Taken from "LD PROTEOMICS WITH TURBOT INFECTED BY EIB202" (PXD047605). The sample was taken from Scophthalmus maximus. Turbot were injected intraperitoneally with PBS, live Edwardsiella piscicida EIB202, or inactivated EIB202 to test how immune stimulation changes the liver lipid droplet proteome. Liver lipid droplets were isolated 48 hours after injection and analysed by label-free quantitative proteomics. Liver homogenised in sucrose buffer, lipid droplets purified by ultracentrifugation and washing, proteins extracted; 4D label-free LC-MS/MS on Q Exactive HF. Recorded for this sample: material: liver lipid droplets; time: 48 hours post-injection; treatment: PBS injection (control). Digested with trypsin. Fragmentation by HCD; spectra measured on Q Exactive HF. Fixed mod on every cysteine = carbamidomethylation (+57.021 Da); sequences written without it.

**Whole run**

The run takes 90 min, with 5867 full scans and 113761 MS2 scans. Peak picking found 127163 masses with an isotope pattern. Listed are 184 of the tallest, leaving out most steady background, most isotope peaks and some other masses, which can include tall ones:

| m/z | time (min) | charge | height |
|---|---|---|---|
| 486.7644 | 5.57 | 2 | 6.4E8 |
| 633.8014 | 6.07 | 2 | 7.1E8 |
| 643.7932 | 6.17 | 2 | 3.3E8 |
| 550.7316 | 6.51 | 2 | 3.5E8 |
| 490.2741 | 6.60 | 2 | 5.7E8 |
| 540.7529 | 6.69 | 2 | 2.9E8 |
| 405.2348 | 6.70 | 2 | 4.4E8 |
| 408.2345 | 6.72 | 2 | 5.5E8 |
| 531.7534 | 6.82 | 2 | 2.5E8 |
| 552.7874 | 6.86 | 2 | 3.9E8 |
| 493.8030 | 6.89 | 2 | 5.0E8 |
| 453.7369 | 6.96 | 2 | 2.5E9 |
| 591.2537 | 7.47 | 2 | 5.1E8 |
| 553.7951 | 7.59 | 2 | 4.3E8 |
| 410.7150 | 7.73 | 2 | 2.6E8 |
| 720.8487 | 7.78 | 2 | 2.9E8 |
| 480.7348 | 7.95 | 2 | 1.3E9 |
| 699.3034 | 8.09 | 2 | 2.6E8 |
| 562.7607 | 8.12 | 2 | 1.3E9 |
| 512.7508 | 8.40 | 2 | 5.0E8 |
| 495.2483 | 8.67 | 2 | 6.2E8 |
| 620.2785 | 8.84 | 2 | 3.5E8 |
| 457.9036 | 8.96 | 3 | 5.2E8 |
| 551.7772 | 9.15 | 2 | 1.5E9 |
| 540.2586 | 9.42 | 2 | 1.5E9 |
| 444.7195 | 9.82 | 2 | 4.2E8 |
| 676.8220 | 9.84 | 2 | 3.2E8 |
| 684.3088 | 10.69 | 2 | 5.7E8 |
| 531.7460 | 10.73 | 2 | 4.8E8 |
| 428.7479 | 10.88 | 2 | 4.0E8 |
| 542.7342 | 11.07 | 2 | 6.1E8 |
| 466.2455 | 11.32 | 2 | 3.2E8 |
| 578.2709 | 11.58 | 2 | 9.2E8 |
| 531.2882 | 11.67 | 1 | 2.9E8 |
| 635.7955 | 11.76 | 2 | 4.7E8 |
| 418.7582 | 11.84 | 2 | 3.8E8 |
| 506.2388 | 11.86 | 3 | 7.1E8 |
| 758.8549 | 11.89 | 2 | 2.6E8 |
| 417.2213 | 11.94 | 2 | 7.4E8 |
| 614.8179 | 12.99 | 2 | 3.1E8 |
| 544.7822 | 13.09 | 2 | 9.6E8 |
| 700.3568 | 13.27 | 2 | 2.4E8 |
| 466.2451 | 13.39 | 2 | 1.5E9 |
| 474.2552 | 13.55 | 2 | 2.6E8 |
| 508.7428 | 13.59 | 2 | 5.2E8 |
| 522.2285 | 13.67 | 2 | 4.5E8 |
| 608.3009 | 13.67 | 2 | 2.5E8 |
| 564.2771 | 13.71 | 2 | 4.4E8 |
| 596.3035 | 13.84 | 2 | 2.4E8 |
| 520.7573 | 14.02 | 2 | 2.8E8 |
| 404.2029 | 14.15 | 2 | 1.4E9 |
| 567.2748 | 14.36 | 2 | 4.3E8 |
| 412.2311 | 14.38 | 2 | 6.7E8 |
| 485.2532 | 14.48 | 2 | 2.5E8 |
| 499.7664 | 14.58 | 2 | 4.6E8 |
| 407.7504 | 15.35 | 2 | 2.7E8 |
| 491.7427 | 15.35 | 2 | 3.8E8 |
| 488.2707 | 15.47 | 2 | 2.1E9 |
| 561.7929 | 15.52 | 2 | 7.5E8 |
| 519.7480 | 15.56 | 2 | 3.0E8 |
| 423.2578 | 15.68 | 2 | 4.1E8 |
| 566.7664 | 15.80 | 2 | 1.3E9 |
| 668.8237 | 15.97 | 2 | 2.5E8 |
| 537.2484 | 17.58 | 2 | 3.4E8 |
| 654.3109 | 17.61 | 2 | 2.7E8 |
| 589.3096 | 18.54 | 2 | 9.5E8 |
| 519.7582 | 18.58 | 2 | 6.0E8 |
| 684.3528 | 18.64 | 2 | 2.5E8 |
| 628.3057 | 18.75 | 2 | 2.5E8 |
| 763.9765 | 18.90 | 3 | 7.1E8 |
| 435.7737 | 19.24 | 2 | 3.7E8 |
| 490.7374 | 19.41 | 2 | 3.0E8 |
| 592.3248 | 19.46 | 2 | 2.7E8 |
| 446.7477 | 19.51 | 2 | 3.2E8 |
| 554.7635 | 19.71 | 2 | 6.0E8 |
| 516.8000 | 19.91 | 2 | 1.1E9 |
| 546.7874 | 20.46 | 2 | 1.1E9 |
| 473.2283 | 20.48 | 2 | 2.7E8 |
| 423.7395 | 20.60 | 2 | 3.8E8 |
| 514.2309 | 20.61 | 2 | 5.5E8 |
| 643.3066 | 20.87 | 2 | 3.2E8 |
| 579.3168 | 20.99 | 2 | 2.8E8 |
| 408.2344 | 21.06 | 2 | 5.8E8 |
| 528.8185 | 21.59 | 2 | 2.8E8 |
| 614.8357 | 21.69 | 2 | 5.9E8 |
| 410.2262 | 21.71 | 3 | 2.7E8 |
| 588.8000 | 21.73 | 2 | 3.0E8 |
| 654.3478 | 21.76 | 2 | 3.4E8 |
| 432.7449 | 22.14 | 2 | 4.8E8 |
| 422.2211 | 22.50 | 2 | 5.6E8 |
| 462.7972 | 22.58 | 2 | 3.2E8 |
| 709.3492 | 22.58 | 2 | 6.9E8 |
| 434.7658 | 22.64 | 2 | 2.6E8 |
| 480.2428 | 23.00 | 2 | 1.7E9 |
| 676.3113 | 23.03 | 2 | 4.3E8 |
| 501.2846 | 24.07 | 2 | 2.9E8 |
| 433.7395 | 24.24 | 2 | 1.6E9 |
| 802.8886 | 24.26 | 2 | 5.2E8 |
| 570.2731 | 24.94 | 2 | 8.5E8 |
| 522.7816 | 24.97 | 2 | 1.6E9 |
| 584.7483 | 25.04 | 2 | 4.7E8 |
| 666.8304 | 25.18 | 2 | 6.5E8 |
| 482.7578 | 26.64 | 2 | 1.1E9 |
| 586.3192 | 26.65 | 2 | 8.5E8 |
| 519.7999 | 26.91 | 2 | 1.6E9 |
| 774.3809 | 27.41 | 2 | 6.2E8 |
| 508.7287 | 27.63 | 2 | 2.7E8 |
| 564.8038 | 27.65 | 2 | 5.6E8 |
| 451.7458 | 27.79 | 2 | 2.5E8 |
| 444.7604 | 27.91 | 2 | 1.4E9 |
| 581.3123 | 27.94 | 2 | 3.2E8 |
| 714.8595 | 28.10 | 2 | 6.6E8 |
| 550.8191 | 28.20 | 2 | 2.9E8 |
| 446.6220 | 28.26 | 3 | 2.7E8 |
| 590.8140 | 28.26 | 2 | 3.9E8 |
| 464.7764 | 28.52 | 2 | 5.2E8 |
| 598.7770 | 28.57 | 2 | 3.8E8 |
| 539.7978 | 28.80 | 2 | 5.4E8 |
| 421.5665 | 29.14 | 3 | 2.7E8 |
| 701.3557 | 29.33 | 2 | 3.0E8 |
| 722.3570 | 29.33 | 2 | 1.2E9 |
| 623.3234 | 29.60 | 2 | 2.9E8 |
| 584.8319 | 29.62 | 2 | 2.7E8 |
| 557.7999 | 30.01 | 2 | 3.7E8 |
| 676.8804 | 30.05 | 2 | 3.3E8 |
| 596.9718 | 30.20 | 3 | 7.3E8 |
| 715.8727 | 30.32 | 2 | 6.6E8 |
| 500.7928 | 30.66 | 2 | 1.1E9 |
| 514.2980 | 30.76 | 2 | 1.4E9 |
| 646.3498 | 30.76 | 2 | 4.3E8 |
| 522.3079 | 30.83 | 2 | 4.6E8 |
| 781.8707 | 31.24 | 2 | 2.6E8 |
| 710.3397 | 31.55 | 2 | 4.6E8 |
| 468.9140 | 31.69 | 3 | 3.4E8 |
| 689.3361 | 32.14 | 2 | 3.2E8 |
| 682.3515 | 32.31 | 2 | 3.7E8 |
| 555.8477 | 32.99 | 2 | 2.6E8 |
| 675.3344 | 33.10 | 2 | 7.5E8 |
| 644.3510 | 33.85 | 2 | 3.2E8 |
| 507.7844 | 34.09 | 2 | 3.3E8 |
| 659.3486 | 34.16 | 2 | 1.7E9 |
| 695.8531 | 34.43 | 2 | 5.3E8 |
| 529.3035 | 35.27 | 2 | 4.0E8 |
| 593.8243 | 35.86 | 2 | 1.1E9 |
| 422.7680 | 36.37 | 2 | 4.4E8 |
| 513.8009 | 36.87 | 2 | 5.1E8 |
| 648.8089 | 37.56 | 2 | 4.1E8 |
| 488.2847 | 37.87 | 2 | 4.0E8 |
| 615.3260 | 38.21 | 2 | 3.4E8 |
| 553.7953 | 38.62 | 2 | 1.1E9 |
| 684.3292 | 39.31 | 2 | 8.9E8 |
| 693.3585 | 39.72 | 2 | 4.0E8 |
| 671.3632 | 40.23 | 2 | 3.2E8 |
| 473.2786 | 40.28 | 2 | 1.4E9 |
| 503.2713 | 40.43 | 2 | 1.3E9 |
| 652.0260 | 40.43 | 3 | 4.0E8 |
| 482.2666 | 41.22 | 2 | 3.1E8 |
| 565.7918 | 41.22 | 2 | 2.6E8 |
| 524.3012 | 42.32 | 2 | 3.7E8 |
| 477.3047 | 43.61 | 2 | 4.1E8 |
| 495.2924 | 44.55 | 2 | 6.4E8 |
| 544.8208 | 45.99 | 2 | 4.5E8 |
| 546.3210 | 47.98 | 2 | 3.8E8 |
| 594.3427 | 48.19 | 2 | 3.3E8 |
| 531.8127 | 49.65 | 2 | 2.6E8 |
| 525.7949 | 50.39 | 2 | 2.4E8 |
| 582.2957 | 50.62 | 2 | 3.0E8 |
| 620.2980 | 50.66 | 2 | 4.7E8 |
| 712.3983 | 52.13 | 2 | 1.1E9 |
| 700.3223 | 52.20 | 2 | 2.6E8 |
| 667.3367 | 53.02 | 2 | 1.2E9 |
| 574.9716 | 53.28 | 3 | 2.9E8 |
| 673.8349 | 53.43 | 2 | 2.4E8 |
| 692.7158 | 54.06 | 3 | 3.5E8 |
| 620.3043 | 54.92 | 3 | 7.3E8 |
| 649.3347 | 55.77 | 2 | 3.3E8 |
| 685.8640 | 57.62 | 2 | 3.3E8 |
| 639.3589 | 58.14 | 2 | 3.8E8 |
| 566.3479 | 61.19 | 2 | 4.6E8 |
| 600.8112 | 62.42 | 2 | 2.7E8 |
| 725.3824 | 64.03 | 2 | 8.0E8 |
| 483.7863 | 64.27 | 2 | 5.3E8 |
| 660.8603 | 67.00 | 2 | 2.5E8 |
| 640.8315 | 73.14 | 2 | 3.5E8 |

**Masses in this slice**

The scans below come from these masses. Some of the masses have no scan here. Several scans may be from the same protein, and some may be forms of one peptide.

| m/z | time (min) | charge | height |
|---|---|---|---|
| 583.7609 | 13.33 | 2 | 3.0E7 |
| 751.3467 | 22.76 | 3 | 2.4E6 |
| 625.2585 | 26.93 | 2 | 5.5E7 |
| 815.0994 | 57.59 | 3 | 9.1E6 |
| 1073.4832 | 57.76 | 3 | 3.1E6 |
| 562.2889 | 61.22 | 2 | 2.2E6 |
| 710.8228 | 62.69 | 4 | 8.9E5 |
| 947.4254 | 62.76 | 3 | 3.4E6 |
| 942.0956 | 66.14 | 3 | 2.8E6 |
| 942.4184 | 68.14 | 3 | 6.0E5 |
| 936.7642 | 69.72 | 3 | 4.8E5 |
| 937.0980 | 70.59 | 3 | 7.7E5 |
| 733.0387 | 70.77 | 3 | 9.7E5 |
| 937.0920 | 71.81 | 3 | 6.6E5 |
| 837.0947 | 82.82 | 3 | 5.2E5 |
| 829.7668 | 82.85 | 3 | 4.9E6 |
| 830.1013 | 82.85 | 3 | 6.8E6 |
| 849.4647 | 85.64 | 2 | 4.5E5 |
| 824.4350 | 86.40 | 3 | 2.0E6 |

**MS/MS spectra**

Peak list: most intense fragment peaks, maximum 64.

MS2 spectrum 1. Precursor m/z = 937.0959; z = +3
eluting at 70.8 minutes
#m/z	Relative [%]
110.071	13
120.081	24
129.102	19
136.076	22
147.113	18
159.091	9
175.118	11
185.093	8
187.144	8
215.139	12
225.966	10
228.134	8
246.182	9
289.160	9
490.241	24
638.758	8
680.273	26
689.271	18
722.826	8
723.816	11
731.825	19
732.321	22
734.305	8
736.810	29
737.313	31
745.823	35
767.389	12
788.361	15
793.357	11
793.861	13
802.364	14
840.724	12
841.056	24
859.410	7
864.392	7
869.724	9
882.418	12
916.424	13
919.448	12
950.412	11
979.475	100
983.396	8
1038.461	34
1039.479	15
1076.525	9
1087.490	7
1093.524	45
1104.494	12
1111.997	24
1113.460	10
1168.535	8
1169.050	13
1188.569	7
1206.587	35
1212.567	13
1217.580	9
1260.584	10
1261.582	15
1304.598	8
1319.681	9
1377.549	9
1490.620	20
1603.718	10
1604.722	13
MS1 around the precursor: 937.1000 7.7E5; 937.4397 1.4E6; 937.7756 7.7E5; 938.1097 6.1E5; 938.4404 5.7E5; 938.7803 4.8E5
Ion assignments: 175.12: y1 +R, 289.16: y2 +N, 490.24: y4 +SN, 950.41: y8, 1038.46: y18++, 1112.00: y19++ +F, 1168.54: y20++ +L, 1260.58: y22++ +PS, 840.72: y22+++, 732.32: y6-H2O, 1087.49: b20-NH3++, 110.07: Imm-H, 120.08: Imm-F, 841.06: y22+++ isotope
Suggested sequence: MASPSLFGDDIQELAFHAEMQ[Deamidated]SNNR
P(correct): 0.40
Competing matches: MASPSLFGDDIQ[Deamidated]ELAFHAEMQSNNR (confidence 0.25); MASPSLFGDDIQELAFHAEMQSN[Deamidated]NR (confidence 0.15); other (confidence 0.20)
These differ only in where the modification sits.

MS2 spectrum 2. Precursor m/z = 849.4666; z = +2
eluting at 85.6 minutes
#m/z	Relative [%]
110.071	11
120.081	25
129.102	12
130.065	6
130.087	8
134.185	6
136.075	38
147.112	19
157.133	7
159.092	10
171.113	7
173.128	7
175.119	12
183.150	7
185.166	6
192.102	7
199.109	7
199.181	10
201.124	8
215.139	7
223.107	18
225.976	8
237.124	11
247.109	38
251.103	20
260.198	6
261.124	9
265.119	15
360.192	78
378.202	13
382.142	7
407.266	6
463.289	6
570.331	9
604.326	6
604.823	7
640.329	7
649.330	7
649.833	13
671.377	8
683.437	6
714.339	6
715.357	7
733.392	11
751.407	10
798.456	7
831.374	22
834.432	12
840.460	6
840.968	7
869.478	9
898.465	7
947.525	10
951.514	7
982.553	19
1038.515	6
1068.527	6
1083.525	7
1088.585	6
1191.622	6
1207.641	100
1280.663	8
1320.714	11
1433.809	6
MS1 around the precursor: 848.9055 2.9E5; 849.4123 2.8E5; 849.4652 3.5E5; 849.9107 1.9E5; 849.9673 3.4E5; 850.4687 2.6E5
Ion assignments: 147.11: y1 +K, 570.33: y4 +LFY, 671.38: y5 +T, 834.43: y6 +Y, 947.53: y7 +L, 1207.64: y9 +PY, 604.33: y9++, 1320.71: y10 +L, 1433.81: y11 +L, 265.12: b2 +YT, 378.20: b3 +L, 751.41: b6 +LPY, 129.10: y1-H2O, 130.09: y1-NH3, 247.11: b2-H2O, 360.19: b3-H2O, 733.39: b6-H2O, 237.12: a2, 840.46: parent-H2O++, 215.14: internal-TL, 261.12: internal-PY, 120.08: Imm-F, 136.08: Imm-Y, 604.82: y9++ isotope, 840.97: parent-H2O++ isotope
Suggested sequence: YTLLPYLYTLFYK
P(correct): 0.99

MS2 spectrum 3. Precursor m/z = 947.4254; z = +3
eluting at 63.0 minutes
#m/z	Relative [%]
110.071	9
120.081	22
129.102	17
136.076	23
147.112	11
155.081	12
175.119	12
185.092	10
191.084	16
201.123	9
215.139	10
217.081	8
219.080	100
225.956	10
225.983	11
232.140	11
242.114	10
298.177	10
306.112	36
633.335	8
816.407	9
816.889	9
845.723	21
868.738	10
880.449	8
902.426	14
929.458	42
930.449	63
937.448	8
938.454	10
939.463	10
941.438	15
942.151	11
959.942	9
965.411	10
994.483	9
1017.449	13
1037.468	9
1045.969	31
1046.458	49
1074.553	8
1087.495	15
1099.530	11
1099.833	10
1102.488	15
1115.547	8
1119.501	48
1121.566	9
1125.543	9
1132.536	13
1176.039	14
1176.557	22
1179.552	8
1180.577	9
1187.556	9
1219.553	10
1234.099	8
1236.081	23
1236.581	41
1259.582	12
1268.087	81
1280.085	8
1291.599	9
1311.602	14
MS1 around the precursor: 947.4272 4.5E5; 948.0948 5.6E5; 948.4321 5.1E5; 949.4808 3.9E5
Ion assignments: 175.12: y1 +R, 965.41: y8, 1102.49: y9 +H, 902.43: y15++, 959.94: y16++ +D, 1017.45: y17++ +D, 1045.97: y18++ +G, 1119.50: y19++ +F, 1268.09: y22++ +PSL, 845.72: y22+++, 1311.60: y23++ +S, 219.08: b2 +M[Oxidation]A, 306.11: b3 +S, 1176.04: b21++, 1219.55: b22++ +S, 1037.47: y18-NH3++, 1087.50: y19-CH4SO++, 1236.08: y22-CH4SO++, 1259.58: y22-NH3++, 155.08: b2-CH4SO, 242.11: b3-CH4SO, 191.08: a2, 941.44: parent-H2O+++, 185.09: internal-SP, 201.12: internal-SL, 298.18: internal-PSL, 110.07: Imm-H, 120.08: Imm-F, 1236.58: y22-CH4SO++ isotope
Suggested sequence: M[Oxidation]ASPSLFGDDIQELAFHAEM[Oxidation]QSNNR
P(correct): 0.99

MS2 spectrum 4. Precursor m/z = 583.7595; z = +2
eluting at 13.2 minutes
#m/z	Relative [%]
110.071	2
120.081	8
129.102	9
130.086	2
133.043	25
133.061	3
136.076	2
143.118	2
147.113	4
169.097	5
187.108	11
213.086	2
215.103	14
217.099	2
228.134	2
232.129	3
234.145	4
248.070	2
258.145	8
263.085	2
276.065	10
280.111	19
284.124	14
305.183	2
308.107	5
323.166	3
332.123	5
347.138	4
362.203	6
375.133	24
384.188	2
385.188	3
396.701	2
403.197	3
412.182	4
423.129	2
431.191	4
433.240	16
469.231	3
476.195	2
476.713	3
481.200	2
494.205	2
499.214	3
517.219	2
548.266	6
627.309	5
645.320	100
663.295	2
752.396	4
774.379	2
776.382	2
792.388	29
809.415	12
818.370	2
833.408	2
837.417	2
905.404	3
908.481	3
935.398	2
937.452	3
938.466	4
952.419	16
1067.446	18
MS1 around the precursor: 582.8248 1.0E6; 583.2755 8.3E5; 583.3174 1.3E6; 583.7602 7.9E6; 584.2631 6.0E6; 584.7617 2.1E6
Ion assignments: 147.11: y1 +K, 234.15: y2 +S, 305.18: y3 +A, 362.20: y4 +G, 433.24: y5 +A, 548.27: y6 +D, 645.32: y7 +P, 323.17: y7++, 792.39: y8 +F, 396.70: y8++, 952.42: y9 +C, 476.71: y9++, 1067.45: y10 +D, 215.10: b2 +VD, 375.13: b3 +C, 129.10: y1-H2O, 130.09: y1-NH3, 627.31: y7-H2O, 774.38: y8-H2O, 935.40: y9-NH3, 187.11: a2, 347.14: a3, 213.09: internal-PD, 248.07: internal-DC-CO, 276.07: internal-DC, 280.11: internal-CF-CO, 284.12: internal-PDA, 308.11: internal-CF, 412.18: internal-PDAGA, 431.19: internal-FPDA, 499.21: internal-PDAGAS, 120.08: Imm-F, 133.04: Imm-C(cam)
Suggested sequence: VDCFPDAGASK
P(correct): 0.99

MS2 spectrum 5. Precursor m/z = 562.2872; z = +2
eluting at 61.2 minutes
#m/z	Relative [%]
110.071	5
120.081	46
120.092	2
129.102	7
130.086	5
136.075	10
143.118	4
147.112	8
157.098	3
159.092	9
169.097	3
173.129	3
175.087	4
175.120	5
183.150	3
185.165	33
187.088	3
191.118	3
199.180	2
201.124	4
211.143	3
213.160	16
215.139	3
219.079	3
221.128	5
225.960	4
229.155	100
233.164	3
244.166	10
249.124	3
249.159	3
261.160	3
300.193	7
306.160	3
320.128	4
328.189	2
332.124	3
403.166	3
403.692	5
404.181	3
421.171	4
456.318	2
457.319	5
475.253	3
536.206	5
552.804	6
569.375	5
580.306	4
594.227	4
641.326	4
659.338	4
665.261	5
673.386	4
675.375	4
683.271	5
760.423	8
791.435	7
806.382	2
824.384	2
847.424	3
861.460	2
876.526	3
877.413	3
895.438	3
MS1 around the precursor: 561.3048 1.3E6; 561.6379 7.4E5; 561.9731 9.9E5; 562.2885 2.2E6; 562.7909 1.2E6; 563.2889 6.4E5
Ion assignments: 229.16: y2 +PL, 300.19: y3 +A, 213.16: b2 +VL, 475.25: b4 +FD, 824.38: b7 +TTM[Oxidation], 895.44: b8 +A, 211.14: y2-H2O, 847.42: y8-CH4SO, 659.34: b6-H2O, 806.38: b7-H2O, 877.41: b8-H2O, 185.17: a2, 169.10: internal-AP, 219.08: internal-M[Oxidation]A, 233.16: internal-LF-CO, 261.16: internal-LF, 320.13: internal-TM[Oxidation]A, 120.08: Imm-F
Suggested sequence: VLFDTTM[Oxidation]APL
P(correct): 0.45
Competing matches: other (confidence 0.55)

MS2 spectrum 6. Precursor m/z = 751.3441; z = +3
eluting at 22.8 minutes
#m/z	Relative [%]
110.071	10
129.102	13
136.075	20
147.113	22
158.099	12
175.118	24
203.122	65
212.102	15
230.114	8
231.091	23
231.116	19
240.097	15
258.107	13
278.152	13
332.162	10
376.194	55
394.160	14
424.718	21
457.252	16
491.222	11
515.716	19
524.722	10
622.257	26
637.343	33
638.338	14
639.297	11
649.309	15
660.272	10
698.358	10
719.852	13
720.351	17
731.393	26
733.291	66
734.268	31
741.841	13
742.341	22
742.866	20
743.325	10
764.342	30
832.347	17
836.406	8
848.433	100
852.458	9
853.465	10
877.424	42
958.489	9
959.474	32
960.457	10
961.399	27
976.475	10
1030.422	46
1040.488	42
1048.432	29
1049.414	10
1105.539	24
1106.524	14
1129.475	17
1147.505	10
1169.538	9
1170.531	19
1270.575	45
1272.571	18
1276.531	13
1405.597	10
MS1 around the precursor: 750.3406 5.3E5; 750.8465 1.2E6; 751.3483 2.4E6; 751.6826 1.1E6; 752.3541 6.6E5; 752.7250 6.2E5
Ion assignments: 147.11: y1 +K, 278.15: y2 +M, 637.34: y5 +PYV, 376.19: y6++ +N, 848.43: y7 +P, 424.72: y7++, 976.48: y8 +Q, 1105.54: y9 +E, 660.27: b6, 832.35: b8 +TA, 961.40: b9 +E, 1048.43: b10 +S, 524.72: b10++, 1147.51: b11 +V, 1276.53: b12 +E, 129.10: y1-H2O, 959.47: y8-NH3, 743.33: b7-H2O, 1030.42: b10-H2O, 515.72: b10-H2O++, 1129.48: b11-H2O, 110.07: Imm-H, 136.08: Imm-Y
Suggested sequence: STNHGYTAESVEQPNPYVMK
P(correct): 0.99

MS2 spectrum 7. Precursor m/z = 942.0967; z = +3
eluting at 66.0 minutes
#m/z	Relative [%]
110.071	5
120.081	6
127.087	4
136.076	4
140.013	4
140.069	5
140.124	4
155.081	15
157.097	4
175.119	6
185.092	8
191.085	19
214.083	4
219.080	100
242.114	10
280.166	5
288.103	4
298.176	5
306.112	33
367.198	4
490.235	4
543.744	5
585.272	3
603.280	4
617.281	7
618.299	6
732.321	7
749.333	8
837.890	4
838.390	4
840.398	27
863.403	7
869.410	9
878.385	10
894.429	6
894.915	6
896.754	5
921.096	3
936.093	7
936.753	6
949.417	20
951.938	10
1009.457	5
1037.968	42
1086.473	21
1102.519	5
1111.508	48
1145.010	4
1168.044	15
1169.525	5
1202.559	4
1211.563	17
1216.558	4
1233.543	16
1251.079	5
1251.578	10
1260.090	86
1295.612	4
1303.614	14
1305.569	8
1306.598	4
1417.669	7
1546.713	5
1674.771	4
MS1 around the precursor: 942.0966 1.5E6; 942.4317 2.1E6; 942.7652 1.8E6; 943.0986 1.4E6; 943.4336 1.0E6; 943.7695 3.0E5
Compared with scan 3, the neutral mass is about 15.99 Da lighter. Shared peaks include scan 3's b2, b3 and y1. Shifted by that mass, divided by the ion's charge: that scan's y8 to 949.42, y15++ to 894.43, y16++ to 951.94, y17++ to 1009.46, y18++ to 1037.97.
Ion assignments: 175.12: y1 +R, 490.24: y4 +SNN, 618.30: y5 +Q, 749.33: y6 +M, 878.39: y7 +E, 949.42: y8 +A, 1086.47: y9 +H, 543.74: y9++, 1233.54: y10 +F, 617.28: y10++, 1417.67: y12 +LA, 1546.71: y13 +E, 1674.77: y14 +Q, 837.89: y14++, 894.43: y15++ +I, 951.94: y16++ +D, 1009.46: y17++ +D, 1037.97: y18++ +G, 1111.51: y19++ +F, 1211.56: y21++ +SL, 1260.09: y22++ +P, 840.40: y22+++, 1303.61: y23++ +S, 869.41: y23+++, 219.08: b2 +M[Oxidation]A, 306.11: b3 +S, 603.28: b6 +PSL, 732.32: y6-NH3, 1202.56: y21-H2O++, 1251.08: y22-H2O++, 1251.58: y22-NH3++, 155.08: b2-CH4SO, 242.11: b3-CH4SO, 288.10: b3-H2O, 585.27: b6-H2O, 191.09: a2, 936.09: parent-H2O+++, 157.10: internal-SP-CO, 185.09: internal-SP, 280.17: internal-PSL-H2O, 298.18: internal-PSL, 110.07: Imm-H, 120.08: Imm-F, 838.39: y14++ isotope
Suggested sequence: M[Oxidation]ASPSLFGDDIQELAFHAEMQSNNR
P(correct): 0.99

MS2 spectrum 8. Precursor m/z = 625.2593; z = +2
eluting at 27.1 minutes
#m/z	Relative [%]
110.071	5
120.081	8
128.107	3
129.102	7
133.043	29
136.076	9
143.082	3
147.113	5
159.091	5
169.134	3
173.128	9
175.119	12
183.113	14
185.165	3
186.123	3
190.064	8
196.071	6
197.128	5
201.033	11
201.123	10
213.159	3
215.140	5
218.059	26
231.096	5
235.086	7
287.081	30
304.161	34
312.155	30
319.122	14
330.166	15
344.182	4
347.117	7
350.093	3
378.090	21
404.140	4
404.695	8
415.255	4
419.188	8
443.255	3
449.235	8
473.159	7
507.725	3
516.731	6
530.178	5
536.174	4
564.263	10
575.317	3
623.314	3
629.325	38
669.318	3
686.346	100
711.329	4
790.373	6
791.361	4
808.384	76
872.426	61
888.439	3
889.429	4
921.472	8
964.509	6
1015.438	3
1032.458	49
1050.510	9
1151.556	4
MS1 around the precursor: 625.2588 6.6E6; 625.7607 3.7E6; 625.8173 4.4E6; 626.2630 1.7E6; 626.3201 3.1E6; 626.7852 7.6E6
Ion assignments: 175.12: y1 +R, 304.16: y2 +E, 419.19: y3 +D, 629.33: y5 +PL, 686.35: y6 +G, 872.43: y7 +W, 1032.46: y8 +C, 516.73: y8++, 218.06: b2 +GC, 378.09: b3 +C, 669.32: y6-NH3, 1015.44: y8-NH3, 507.73: y8-H2O++, 190.06: a2, 350.09: a3, 319.12: internal-CW-CO, 347.12: internal-CW, 404.14: internal-CWG, 133.04: Imm-C(cam), 159.09: Imm-W
Suggested sequence: GCCWGPLDER
P(correct): 0.99

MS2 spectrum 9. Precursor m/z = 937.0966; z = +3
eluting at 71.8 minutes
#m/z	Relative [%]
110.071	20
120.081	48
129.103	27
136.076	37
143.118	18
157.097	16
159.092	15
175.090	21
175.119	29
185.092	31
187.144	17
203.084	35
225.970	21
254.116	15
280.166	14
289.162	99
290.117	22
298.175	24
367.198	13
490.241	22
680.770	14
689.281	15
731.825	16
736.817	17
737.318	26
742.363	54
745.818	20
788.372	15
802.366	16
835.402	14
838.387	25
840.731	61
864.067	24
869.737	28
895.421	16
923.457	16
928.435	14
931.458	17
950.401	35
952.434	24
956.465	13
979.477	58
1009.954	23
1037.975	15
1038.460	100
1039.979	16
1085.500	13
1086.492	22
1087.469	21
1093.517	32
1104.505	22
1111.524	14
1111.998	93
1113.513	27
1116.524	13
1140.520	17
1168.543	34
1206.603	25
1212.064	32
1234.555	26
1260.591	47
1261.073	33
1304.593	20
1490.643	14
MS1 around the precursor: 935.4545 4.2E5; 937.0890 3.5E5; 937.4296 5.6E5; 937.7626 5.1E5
Ion assignments: 175.12: y1 +R, 289.16: y2 +N, 950.40: y8, 1087.47: y9 +H, 1234.56: y10 +F, 838.39: y14++, 952.43: y16++ +DI, 1009.95: y17++ +D, 1038.46: y18++ +G, 1112.00: y19++ +F, 1168.54: y20++ +L, 1212.06: y21++ +S, 1260.59: y22++ +P, 869.74: y23+++ +S, 203.08: b2 +MA, 290.12: b3 +S, 1261.07: b23++, 1116.52: b11-H2O, 175.09: a2, 157.10: internal-SP-CO, 185.09: internal-SP, 280.17: internal-PSL-H2O, 298.18: internal-PSL, 110.07: Imm-H, 120.08: Imm-F
Suggested sequence: MASPSLFGDDIQELAFHAEMQSN[Deamidated]NR
P(correct): 0.55
Competing matches: MASPSLFGDDIQELAFHAEMQ[Deamidated]SNNR (confidence 0.25); other (confidence 0.20)
These differ only in where the modification sits.

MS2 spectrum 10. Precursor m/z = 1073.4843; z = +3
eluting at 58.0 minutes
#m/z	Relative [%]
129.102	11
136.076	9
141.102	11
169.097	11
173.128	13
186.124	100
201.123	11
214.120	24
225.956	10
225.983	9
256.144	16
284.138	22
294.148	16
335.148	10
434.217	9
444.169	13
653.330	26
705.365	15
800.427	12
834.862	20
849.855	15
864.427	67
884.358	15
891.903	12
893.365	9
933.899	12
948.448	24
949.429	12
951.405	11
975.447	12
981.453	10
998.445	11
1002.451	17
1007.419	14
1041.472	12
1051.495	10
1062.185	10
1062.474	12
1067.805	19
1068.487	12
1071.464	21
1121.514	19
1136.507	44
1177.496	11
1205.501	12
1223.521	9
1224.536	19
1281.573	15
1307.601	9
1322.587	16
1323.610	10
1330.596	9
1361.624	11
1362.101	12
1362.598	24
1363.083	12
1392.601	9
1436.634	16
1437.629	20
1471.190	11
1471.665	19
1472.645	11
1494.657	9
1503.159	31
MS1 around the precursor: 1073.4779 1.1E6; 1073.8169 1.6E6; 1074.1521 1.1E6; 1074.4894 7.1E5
Ion assignments: 294.15: y2 +M[Oxidation]K, 653.33: y5 +PYV, 864.43: y7 +PN, 1121.51: y9 +EQ, 1281.57: y22++, 1361.62: y23++ +C, 1503.16: y25++ +PW, 214.12: b2 +NV, 951.41: b7, 891.90: b15++, 129.10: y1-H2O, 800.43: y7-CH4SO, 975.45: y8-NH3, 1494.66: y25-NH3++, 186.12: a2, 1067.81: parent-NH3+++, 444.17: internal-PWC, 136.08: Imm-Y
Suggested sequence: NVPWCFFSTNHGYTAESVEQPNPYVM[Oxidation]K
P(correct): 0.90
Likely interfering peptide: VEFHHGDQWSPAYNLNWGMNEATVVCR [z=3] - 335.15: y2, 434.22: y3, 705.37: y6, 948.45: y8, 1223.52: b10, 1322.59: y11, 1436.63: y12

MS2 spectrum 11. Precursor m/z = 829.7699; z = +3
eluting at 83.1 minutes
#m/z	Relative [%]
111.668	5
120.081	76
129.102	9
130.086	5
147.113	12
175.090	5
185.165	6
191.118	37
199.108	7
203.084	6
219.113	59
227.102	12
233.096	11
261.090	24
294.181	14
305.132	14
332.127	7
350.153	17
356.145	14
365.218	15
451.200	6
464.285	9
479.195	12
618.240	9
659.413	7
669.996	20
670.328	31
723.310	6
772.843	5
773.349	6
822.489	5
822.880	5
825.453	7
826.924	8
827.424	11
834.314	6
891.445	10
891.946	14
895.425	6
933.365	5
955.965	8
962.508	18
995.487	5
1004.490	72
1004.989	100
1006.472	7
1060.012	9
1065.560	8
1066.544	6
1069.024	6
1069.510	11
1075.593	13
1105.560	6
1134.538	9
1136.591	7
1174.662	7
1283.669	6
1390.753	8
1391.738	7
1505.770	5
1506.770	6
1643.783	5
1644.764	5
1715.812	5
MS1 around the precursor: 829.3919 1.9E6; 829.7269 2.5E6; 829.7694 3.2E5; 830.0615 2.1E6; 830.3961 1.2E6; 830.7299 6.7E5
Ion assignments: 147.11: y1 +K, 659.41: y6, 1065.56: y9 +DQY, 1136.59: y10 +A, 1283.67: y11 +F, 895.43: b8, 1105.56: b10 +PL, 129.10: y1-H2O, 130.09: y1-NH3, 185.17: a2, 120.08: Imm-F
Suggested sequence: VLFDTTM[Oxidation]APLVFADQYLQLSAK
P(correct): 0.90
Likely interfering peptide: FAMEPEEFDSEVLHDFVVAFK [z=3] - 219.11: b2, 294.18: y2, 350.15: b3, 365.22: y3, 464.29: y4, 479.20: b4, 825.45: y7, 962.51: y8, 1075.59: y9, 1174.66: y10, 1505.77: y13

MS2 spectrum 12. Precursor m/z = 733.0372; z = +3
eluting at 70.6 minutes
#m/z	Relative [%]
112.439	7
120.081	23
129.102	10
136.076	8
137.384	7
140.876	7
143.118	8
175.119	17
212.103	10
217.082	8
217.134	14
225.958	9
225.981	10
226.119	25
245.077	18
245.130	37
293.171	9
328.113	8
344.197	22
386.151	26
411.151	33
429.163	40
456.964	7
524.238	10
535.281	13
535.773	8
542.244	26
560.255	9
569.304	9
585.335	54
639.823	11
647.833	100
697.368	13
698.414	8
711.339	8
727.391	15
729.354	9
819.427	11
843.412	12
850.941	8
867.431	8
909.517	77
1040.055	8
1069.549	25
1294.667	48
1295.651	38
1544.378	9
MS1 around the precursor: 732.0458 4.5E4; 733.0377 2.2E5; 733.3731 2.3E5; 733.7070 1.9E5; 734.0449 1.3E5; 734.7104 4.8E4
Ion assignments: 175.12: y1 +R, 585.34: y5, 293.17: y5++, 698.41: y6 +I, 909.52: y8 +PN, 1069.55: y9 +C, 535.28: y9++, 1294.67: y11 +PQ, 647.83: y11++, 697.37: y12++ +V, 819.43: y14++ +PF, 245.08: b2 +DE, 560.26: b5 +TTL, 328.11: b3-H2O, 429.16: b4-H2O, 542.24: b5-H2O, 217.08: a2, 212.10: internal-PN, 217.13: internal-PF-CO, 226.12: internal-PQ, 245.13: internal-PF, 344.20: internal-PFV, 386.15: internal-PQC, 120.08: Imm-F
Suggested sequence: DETTLPFVPQCPNIPLAER
P(correct): 0.99

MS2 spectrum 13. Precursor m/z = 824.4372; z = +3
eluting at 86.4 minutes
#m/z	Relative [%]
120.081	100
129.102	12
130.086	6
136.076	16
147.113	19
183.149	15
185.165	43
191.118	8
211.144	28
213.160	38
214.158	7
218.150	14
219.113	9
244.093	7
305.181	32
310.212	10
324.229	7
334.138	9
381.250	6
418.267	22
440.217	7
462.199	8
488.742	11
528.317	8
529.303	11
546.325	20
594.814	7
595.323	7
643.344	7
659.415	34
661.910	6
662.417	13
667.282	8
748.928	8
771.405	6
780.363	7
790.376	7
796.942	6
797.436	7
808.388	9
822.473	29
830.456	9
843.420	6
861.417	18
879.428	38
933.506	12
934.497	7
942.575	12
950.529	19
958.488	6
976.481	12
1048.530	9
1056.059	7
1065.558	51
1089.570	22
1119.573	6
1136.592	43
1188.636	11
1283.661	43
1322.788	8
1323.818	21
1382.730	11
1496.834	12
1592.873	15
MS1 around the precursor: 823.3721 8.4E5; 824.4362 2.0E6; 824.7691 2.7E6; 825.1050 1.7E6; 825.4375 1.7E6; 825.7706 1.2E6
Against scan 11, the neutral mass is about 16.00 Da lighter. Recurring here: that scan's y1, y6, y9, y10 and y11. Shifted by that mass: scan 11's b8 to 879.43, b10 to 1089.57.
Ion assignments: 147.11: y1 +K, 218.15: y2 +A, 305.18: y3 +S, 418.27: y4 +L, 546.33: y5 +Q, 659.42: y6 +L, 822.47: y7 +Y, 950.53: y8 +Q, 1065.56: y9 +D, 1136.59: y10 +A, 1283.66: y11 +F, 1382.73: y12 +V, 1592.87: y14 +PL, 796.94: y14++, 213.16: b2 +VL, 808.39: b7, 879.43: b8 +A, 976.48: b9 +P, 1089.57: b10 +L, 1188.64: b11 +V, 129.10: y1-H2O, 130.09: y1-NH3, 528.32: y5-H2O, 529.30: y5-NH3, 933.51: y8-NH3, 1048.53: y9-NH3, 1119.57: y10-NH3, 790.38: b7-H2O, 861.42: b8-H2O, 185.17: a2, 183.15: internal-PL-CO, 191.12: internal-FA-CO, 211.14: internal-PL, 219.11: internal-FA, 244.09: internal-DQ, 310.21: internal-PLV, 334.14: internal-FAD, 381.25: internal-APLV, 462.20: internal-FADQ, 643.34: internal-PLVFAD, 120.08: Imm-F, 136.08: Imm-Y
Suggested sequence: VLFDTTMAPLVFADQYLQLSAK
P(correct): 0.99

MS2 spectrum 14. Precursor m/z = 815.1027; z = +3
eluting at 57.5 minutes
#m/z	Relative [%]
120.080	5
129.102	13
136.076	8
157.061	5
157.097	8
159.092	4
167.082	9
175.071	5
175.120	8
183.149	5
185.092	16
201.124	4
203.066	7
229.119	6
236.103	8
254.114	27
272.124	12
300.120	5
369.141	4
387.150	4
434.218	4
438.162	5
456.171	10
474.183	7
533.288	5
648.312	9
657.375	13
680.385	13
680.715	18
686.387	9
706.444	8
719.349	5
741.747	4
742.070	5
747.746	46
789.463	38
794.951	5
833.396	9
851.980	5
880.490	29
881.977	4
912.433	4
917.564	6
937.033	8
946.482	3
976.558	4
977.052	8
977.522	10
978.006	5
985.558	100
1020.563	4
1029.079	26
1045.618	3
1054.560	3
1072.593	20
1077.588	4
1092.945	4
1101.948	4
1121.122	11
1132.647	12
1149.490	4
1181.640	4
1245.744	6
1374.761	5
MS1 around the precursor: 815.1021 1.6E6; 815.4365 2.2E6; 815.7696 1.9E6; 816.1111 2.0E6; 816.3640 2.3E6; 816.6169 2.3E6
Ion assignments: 175.12: y1 +R, 789.46: y7, 917.56: y8 +K, 1045.62: y9 +Q, 1132.65: y10 +S, 1245.74: y11 +I, 794.95: y14++ +TLE, 851.98: y15++ +N, 880.49: y16++ +G, 937.03: y17++ +I, 985.56: y18++ +P, 1029.08: y19++ +S, 1072.59: y20++ +S, 1121.12: y21++ +P, 747.75: y21+++, 203.07: b2 +SD, 300.12: b3 +P, 387.15: b4 +S, 474.18: b5 +S, 976.56: y18-H2O++, 977.05: y18-NH3++, 1020.56: y19-NH3++, 369.14: b4-H2O, 456.17: b5-H2O, 175.07: a2, 272.12: a3, 157.10: internal-PS-CO, 167.08: internal-PS-H2O, 185.09: internal-PS, 201.12: internal-IS, 120.08: Imm-F
Suggested sequence: SDPSSPIGNTLEISQKPFGLTVR
P(correct): 0.99

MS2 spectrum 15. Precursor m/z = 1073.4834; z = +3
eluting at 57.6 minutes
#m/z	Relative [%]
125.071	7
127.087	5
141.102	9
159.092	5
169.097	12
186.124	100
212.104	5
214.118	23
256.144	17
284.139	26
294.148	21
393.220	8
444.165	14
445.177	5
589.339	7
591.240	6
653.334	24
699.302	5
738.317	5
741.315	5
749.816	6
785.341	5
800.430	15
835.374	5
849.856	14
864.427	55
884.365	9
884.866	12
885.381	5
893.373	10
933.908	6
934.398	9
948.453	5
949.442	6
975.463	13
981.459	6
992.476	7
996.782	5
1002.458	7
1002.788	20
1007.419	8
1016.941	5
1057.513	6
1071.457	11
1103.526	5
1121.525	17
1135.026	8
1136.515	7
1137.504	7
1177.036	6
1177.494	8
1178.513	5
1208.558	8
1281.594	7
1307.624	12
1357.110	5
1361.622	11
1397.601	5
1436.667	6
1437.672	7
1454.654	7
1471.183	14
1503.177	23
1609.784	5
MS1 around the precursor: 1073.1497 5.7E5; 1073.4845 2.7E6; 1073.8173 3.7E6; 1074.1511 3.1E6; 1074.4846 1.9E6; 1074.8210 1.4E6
The same precursor as scan 10 and at about the same time. Shared peaks include scan 10's b2, y2, y5, y7, y9, y22++, y23++ and y25++.
Ion assignments: 294.15: y2 +M[Oxidation]K, 393.22: y3 +V, 653.33: y5 +PY, 864.43: y7 +PN, 992.48: y8 +Q, 1121.53: y9 +E, 1307.62: y11 +SV, 1436.67: y12 +E, 1281.59: y22++, 1361.62: y23++ +C, 1454.65: y24++ +W, 1503.18: y25++ +P, 214.12: b2 +NV, 800.43: y7-CH4SO, 975.46: y8-NH3, 1103.53: y9-H2O, 934.40: b7-NH3, 186.12: a2, 212.10: internal-PN, 256.14: internal-PW-CO, 284.14: internal-PW, 591.24: internal-PWCF, 159.09: Imm-W, 1437.67: y12 isotope
Suggested sequence: NVPWCFFSTNHGYTAESVEQPNPYVM[Oxidation]K
P(correct): 0.90

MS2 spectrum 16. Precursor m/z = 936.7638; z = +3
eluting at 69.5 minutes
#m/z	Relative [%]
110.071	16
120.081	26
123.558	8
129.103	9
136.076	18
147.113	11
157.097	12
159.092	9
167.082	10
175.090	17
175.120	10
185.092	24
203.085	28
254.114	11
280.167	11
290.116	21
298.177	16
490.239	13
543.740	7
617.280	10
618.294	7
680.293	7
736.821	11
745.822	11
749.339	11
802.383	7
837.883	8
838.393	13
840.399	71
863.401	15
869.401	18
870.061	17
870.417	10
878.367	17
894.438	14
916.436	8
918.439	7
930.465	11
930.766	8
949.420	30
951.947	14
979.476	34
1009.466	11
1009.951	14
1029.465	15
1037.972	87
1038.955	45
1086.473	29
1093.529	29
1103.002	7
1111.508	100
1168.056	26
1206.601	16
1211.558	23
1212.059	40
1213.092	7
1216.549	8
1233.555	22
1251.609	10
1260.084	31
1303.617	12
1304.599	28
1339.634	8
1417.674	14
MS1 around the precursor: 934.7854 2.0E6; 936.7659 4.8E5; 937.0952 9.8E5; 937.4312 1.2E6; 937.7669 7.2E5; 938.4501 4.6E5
Compared with scan 7, this peptide measures about 16.00 Da lighter. Shared peaks include scan 7's y17++, y18++, y19++, y21++, y22++, y22+++, y23++ and y23+++. Moved by the same mass: that scan's b2 to 203.09, b3 to 290.12.
Ion assignments: 175.12: y1 +R, 490.24: y4 +SNN, 618.29: y5 +Q, 749.34: y6 +M, 878.37: y7 +E, 949.42: y8 +A, 1086.47: y9 +H, 543.74: y9++, 1233.56: y10 +F, 617.28: y10++, 1304.60: y11 +A, 1417.67: y12 +L, 837.88: y14++ +QE, 894.44: y15++ +I, 951.95: y16++ +D, 1009.47: y17++ +D, 1037.97: y18++ +G, 1111.51: y19++ +F, 1168.06: y20++ +L, 1211.56: y21++ +S, 1260.08: y22++ +P, 840.40: y22+++, 1303.62: y23++ +S, 869.40: y23+++, 203.09: b2 +MA, 290.12: b3 +S, 1029.47: y18-NH3++, 1103.00: y19-NH3++, 175.09: a2, 930.77: parent-H2O+++, 157.10: internal-SP-CO, 167.08: internal-SP-H2O, 185.09: internal-SP, 280.17: internal-PSL-H2O, 298.18: internal-PSL, 110.07: Imm-H, 120.08: Imm-F, 1212.06: y21++ isotope
Suggested sequence: MASPSLFGDDIQELAFHAEMQSNNR
P(correct): 0.99

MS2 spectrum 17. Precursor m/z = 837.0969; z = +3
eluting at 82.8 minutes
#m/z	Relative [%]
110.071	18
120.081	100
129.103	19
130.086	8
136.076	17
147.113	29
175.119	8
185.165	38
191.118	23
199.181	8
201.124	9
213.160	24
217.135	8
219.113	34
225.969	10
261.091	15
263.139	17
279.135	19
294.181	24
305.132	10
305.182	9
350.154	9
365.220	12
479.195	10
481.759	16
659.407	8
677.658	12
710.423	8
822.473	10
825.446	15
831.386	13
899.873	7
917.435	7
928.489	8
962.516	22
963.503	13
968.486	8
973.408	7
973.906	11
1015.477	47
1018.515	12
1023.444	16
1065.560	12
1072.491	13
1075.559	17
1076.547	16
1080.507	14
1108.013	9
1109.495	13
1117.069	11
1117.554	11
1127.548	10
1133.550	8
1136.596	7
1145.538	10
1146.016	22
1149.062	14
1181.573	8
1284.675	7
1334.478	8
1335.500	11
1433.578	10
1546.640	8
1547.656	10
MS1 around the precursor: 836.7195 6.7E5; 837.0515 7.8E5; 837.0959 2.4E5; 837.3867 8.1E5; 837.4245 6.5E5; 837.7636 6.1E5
Ion assignments: no ion series assigned
Suggested sequence: no reliable match

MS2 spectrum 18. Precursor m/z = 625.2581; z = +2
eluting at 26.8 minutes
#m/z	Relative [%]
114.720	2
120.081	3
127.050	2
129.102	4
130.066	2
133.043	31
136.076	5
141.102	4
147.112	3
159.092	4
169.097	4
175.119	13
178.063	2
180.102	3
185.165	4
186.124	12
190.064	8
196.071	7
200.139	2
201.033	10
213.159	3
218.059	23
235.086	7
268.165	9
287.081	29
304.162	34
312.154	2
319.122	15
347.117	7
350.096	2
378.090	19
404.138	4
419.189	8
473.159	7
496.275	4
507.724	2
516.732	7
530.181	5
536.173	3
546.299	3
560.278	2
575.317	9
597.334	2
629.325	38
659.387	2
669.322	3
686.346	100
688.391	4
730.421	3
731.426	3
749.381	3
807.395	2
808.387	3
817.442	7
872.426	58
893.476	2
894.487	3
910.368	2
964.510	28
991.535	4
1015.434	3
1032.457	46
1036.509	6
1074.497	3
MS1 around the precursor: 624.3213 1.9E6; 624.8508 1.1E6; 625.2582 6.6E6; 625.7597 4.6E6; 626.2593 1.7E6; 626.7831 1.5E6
Same precursor as scan 8 and at about the same time. Recurring here: scan 8's y1, y2, y3, y5, y6, y7, y8 and y8++.
Ion assignments: 175.12: y1 +R, 304.16: y2 +E, 419.19: y3 +D, 629.33: y5 +PL, 686.35: y6 +G, 872.43: y7 +W, 1032.46: y8 +C, 516.73: y8++, 218.06: b2 +GC, 378.09: b3 +C, 669.32: y6-NH3, 1015.43: y8-NH3, 507.72: y8-H2O++, 190.06: a2, 350.10: a3, 268.17: internal-GPL, 319.12: internal-CW-CO, 347.12: internal-CW, 404.14: internal-CWG, 133.04: Imm-C(cam), 159.09: Imm-W
Suggested sequence: GCCWGPLDER
P(correct): 0.99

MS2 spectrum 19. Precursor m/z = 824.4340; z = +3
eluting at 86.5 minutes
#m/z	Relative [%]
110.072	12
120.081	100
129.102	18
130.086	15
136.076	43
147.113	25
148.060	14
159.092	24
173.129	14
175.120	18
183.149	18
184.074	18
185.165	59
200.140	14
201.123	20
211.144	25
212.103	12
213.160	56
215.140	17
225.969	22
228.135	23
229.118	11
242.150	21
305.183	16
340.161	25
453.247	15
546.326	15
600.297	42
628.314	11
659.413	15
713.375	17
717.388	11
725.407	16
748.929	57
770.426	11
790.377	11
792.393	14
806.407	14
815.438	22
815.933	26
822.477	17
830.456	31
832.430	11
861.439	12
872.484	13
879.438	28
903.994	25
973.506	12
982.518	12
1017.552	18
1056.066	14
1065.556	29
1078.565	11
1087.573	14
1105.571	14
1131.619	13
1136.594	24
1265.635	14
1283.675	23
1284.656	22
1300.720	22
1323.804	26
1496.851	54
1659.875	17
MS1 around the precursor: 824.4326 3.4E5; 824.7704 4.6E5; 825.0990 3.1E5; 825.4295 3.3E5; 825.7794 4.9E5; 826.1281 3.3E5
Same precursor as scan 13 and at about the same time. Recurring here: scan 13's y1, y3, y5, y6, y7, y9, y10 and y11.
Ion assignments: 147.11: y1 +K, 305.18: y3 +SA, 546.33: y5 +QL, 659.41: y6 +L, 822.48: y7 +Y, 1065.56: y9 +DQ, 1136.59: y10 +A, 1283.68: y11 +F, 213.16: b2 +VL, 879.44: b8, 129.10: y1-H2O, 130.09: y1-NH3, 200.14: y2-H2O, 201.12: y2-NH3, 1265.64: y11-H2O, 790.38: b7-H2O, 185.17: a2, 120.08: Imm-F, 136.08: Imm-Y
Suggested sequence: VLFDTTMAPLVFADQYLQLSAK
P(correct): 0.90

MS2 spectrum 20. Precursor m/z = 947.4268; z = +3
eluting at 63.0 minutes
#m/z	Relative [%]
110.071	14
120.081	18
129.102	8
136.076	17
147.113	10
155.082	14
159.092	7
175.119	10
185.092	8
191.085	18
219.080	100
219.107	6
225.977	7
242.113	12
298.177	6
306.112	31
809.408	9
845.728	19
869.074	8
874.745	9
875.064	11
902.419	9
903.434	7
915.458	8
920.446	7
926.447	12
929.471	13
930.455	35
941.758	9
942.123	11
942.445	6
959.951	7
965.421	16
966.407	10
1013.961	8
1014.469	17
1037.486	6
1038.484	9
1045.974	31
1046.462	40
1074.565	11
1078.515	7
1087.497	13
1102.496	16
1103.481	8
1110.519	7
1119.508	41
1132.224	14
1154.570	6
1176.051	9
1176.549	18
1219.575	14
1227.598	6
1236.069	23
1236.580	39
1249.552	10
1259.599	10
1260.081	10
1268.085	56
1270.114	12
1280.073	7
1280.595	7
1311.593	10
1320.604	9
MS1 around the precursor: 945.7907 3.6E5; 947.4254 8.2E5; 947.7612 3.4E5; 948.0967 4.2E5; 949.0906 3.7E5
The same precursor as scan 3 and at about the same time. Shared peaks include that scan's y9, y15++, y16++, y18++, y19++, y22++, y22+++ and y23++.
Ion assignments: 175.12: y1 +R, 965.42: y8, 1102.50: y9 +H, 1249.55: y10 +F, 1320.60: y11 +A, 902.42: y15++, 959.95: y16++ +D, 1045.97: y18++ +GD, 1119.51: y19++ +F, 1176.05: y20++ +L, 1219.58: y21++ +S, 1268.09: y22++ +P, 845.73: y22+++, 1311.59: y23++ +S, 874.75: y23+++, 219.08: b2 +M[Oxidation]A, 306.11: b3 +S, 1038.48: b19++, 1110.52: y19-H2O++, 1259.60: y22-NH3++, 155.08: b2-CH4SO, 242.11: b3-CH4SO, 1103.48: b20-NH3++, 191.09: a2, 941.76: parent-NH3+++, 185.09: internal-SP, 298.18: internal-PSL, 110.07: Imm-H, 120.08: Imm-F, 1176.55: y20++ isotope
Suggested sequence: M[Oxidation]ASPSLFGDDIQELAFHAEM[Oxidation]QSNNR
P(correct): 0.99

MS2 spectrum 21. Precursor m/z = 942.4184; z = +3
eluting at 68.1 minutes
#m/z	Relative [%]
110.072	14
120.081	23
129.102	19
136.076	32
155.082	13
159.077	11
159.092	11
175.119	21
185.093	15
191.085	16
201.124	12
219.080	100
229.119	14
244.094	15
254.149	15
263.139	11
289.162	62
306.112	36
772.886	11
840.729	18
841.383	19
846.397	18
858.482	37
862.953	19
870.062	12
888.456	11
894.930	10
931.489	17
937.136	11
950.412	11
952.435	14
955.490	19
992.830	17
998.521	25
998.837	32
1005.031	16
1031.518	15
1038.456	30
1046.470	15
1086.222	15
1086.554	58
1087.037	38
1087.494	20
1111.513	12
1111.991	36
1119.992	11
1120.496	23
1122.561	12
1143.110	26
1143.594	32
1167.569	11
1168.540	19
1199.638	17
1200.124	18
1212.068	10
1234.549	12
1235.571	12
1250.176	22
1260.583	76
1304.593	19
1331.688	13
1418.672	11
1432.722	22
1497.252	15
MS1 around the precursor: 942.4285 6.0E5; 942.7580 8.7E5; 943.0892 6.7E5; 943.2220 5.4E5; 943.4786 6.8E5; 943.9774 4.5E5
Compared with scan 7, this peptide measures about 0.97 Da heavier. Recurring here: scan 7's b2, b3 and y1. Shifted by that mass, divided by the ion's charge: scan 7's y15++ to 894.93, y16++ to 952.44, y19++ to 1111.99, y21++ to 1212.07, y22++ to 1260.58.
Ion assignments: 175.12: y1 +R, 289.16: y2 +N, 950.41: y8, 1234.55: y10 +FH, 1418.67: y12 +LA, 894.93: y15++ +IQE, 952.44: y16++ +D, 1111.99: y19++ +FGD, 1168.54: y20++ +L, 1212.07: y21++ +S, 1260.58: y22++ +P, 840.73: y22+++, 219.08: b2 +M[Oxidation]A, 306.11: b3 +S, 1038.46: b19++, 155.08: b2-CH4SO, 191.09: a2, 110.07: Imm-H, 120.08: Imm-F
Suggested sequence: M[Oxidation]ASPSLFGDDIQELAFHAEMQSN[Deamidated]NR
P(correct): 0.95

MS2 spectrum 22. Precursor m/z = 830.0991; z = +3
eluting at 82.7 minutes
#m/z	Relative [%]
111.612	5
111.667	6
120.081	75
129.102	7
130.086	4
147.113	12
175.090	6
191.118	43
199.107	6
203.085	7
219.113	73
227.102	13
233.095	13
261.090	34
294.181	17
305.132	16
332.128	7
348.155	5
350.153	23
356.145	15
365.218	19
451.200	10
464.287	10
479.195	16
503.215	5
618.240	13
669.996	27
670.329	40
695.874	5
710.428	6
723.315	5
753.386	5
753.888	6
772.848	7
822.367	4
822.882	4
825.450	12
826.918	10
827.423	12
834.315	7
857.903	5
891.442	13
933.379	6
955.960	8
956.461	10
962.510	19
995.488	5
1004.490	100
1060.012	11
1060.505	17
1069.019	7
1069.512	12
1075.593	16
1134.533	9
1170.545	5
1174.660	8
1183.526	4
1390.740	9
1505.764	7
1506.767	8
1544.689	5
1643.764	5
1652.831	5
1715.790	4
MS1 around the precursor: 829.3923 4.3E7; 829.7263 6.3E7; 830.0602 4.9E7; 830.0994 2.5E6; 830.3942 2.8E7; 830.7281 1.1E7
Ion assignments: 147.11: y1 +K, 129.10: y1-H2O, 130.09: y1-NH3, 120.08: Imm-F
Suggested sequence: VLFDTTM[Oxidation]APLVFADQYLQLSAK via the M+1 peak
P(correct): 0.30
Competing matches: IYKVPSTETEAMTSLLMGLFEK (confidence 0.10); other (confidence 0.60)
More than one sequence is compatible with the scan.

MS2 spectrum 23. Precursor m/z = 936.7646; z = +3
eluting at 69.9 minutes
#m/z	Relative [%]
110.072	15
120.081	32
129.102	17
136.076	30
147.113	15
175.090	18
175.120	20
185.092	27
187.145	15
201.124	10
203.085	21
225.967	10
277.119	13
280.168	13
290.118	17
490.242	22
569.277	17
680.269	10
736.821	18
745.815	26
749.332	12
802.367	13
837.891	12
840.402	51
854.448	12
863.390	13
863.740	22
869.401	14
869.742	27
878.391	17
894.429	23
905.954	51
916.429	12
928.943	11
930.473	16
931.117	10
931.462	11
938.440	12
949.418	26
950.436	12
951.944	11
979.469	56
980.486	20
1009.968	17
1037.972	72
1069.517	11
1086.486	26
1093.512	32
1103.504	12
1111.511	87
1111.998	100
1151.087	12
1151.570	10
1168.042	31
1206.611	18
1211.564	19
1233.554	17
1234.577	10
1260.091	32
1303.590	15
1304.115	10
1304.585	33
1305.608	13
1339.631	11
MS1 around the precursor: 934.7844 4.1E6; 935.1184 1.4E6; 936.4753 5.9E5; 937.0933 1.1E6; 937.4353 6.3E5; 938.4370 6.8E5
The same precursor as scan 16 and at about the same time. Shared peaks include scan 16's y18++, y19++, y20++, y21++, y22++, y22+++, y23++ and y23+++.
Ion assignments: 175.12: y1 +R, 490.24: y4 +SNN, 749.33: y6 +MQ, 878.39: y7 +E, 949.42: y8 +A, 1086.49: y9 +H, 1233.55: y10 +F, 1304.59: y11 +A, 837.89: y14++ +QEL, 894.43: y15++ +I, 951.94: y16++ +D, 1037.97: y18++ +GD, 1111.51: y19++ +F, 1168.04: y20++ +L, 1211.56: y21++ +S, 1260.09: y22++ +P, 840.40: y22+++, 1303.59: y23++ +S, 869.40: y23+++, 203.09: b2 +MA, 290.12: b3 +S, 569.28: b6-H2O, 175.09: a2, 185.09: internal-SP, 201.12: internal-SL, 110.07: Imm-H, 120.08: Imm-F, 869.74: y23+++ isotope
Suggested sequence: MASPSLFGDDIQELAFHAEMQSNNR
P(correct): 0.99

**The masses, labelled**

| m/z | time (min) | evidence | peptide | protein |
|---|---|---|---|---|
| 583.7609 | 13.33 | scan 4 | VDCFPDAGASK | alpha-glucosidase (A0A8D3C296) |
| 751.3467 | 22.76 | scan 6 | STNHGYTAESVEQPNPYVMK | alpha-glucosidase (A0A8D3C296) |
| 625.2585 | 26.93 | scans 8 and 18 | GCCWGPLDER | alpha-glucosidase (A0A8D3C296) |
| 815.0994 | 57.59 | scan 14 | SDPSSPIGNTLEISQKPFGLTVR | alpha-glucosidase (A0A8D3C296) |
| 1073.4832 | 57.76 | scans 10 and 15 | NVPWCFFSTNHGYTAESVEQPNPYVM[Oxidation]K | alpha-glucosidase (A0A8D3C296) |
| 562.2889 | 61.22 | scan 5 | VLFDTTM[Oxidation]APL (only a guess) | alpha-glucosidase (A0A8D3C296), if the peptide is right |
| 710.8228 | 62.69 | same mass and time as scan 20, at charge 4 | M[Oxidation]ASPSLFGDDIQELAFHAEM[Oxidation]QSNNR | alpha-glucosidase (A0A8D3C296) |
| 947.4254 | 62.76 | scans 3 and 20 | M[Oxidation]ASPSLFGDDIQELAFHAEM[Oxidation]QSNNR | alpha-glucosidase (A0A8D3C296) |
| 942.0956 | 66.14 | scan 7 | M[Oxidation]ASPSLFGDDIQELAFHAEMQSNNR | alpha-glucosidase (A0A8D3C296) |
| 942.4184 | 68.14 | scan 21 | M[Oxidation]ASPSLFGDDIQELAFHAEMQSN[Deamidated]NR | alpha-glucosidase (A0A8D3C296) |
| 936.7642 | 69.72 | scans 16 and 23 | MASPSLFGDDIQELAFHAEMQSNNR | alpha-glucosidase (A0A8D3C296) |
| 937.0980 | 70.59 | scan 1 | MASPSLFGDDIQELAFHAEMQ[Deamidated]SNNR (only a guess) | alpha-glucosidase (A0A8D3C296), if the peptide is right |
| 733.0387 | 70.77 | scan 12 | DETTLPFVPQCPNIPLAER | alpha-glucosidase (A0A8D3C296) |
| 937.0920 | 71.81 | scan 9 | MASPSLFGDDIQELAFHAEMQSN[Deamidated]NR (site uncertain) | alpha-glucosidase (A0A8D3C296) |
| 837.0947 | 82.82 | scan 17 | not assigned | - |
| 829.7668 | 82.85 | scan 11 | VLFDTTM[Oxidation]APLVFADQYLQLSAK | alpha-glucosidase (A0A8D3C296) |
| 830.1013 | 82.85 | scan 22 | VLFDTTM[Oxidation]APLVFADQYLQLSAK via the M+1 peak (only a guess) | alpha-glucosidase (A0A8D3C296), if the peptide is right |
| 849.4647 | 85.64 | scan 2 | YTLLPYLYTLFYK | a variant or close relative of alpha-glucosidase (A0A8D3C296) |
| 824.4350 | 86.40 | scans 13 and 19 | VLFDTTMAPLVFADQYLQLSAK | alpha-glucosidase (A0A8D3C296) |

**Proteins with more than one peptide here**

- Scans 2, 3, 4, 6, 7, 8, 9, 10, 11, 12, 13, 14, 15, 16, 18, 19, 20, 21 and 23: 9 peptides of alpha-glucosidase (si, A0A8D3C296) or of its close relatives. Scans 1, 5 and 22 may belong here too.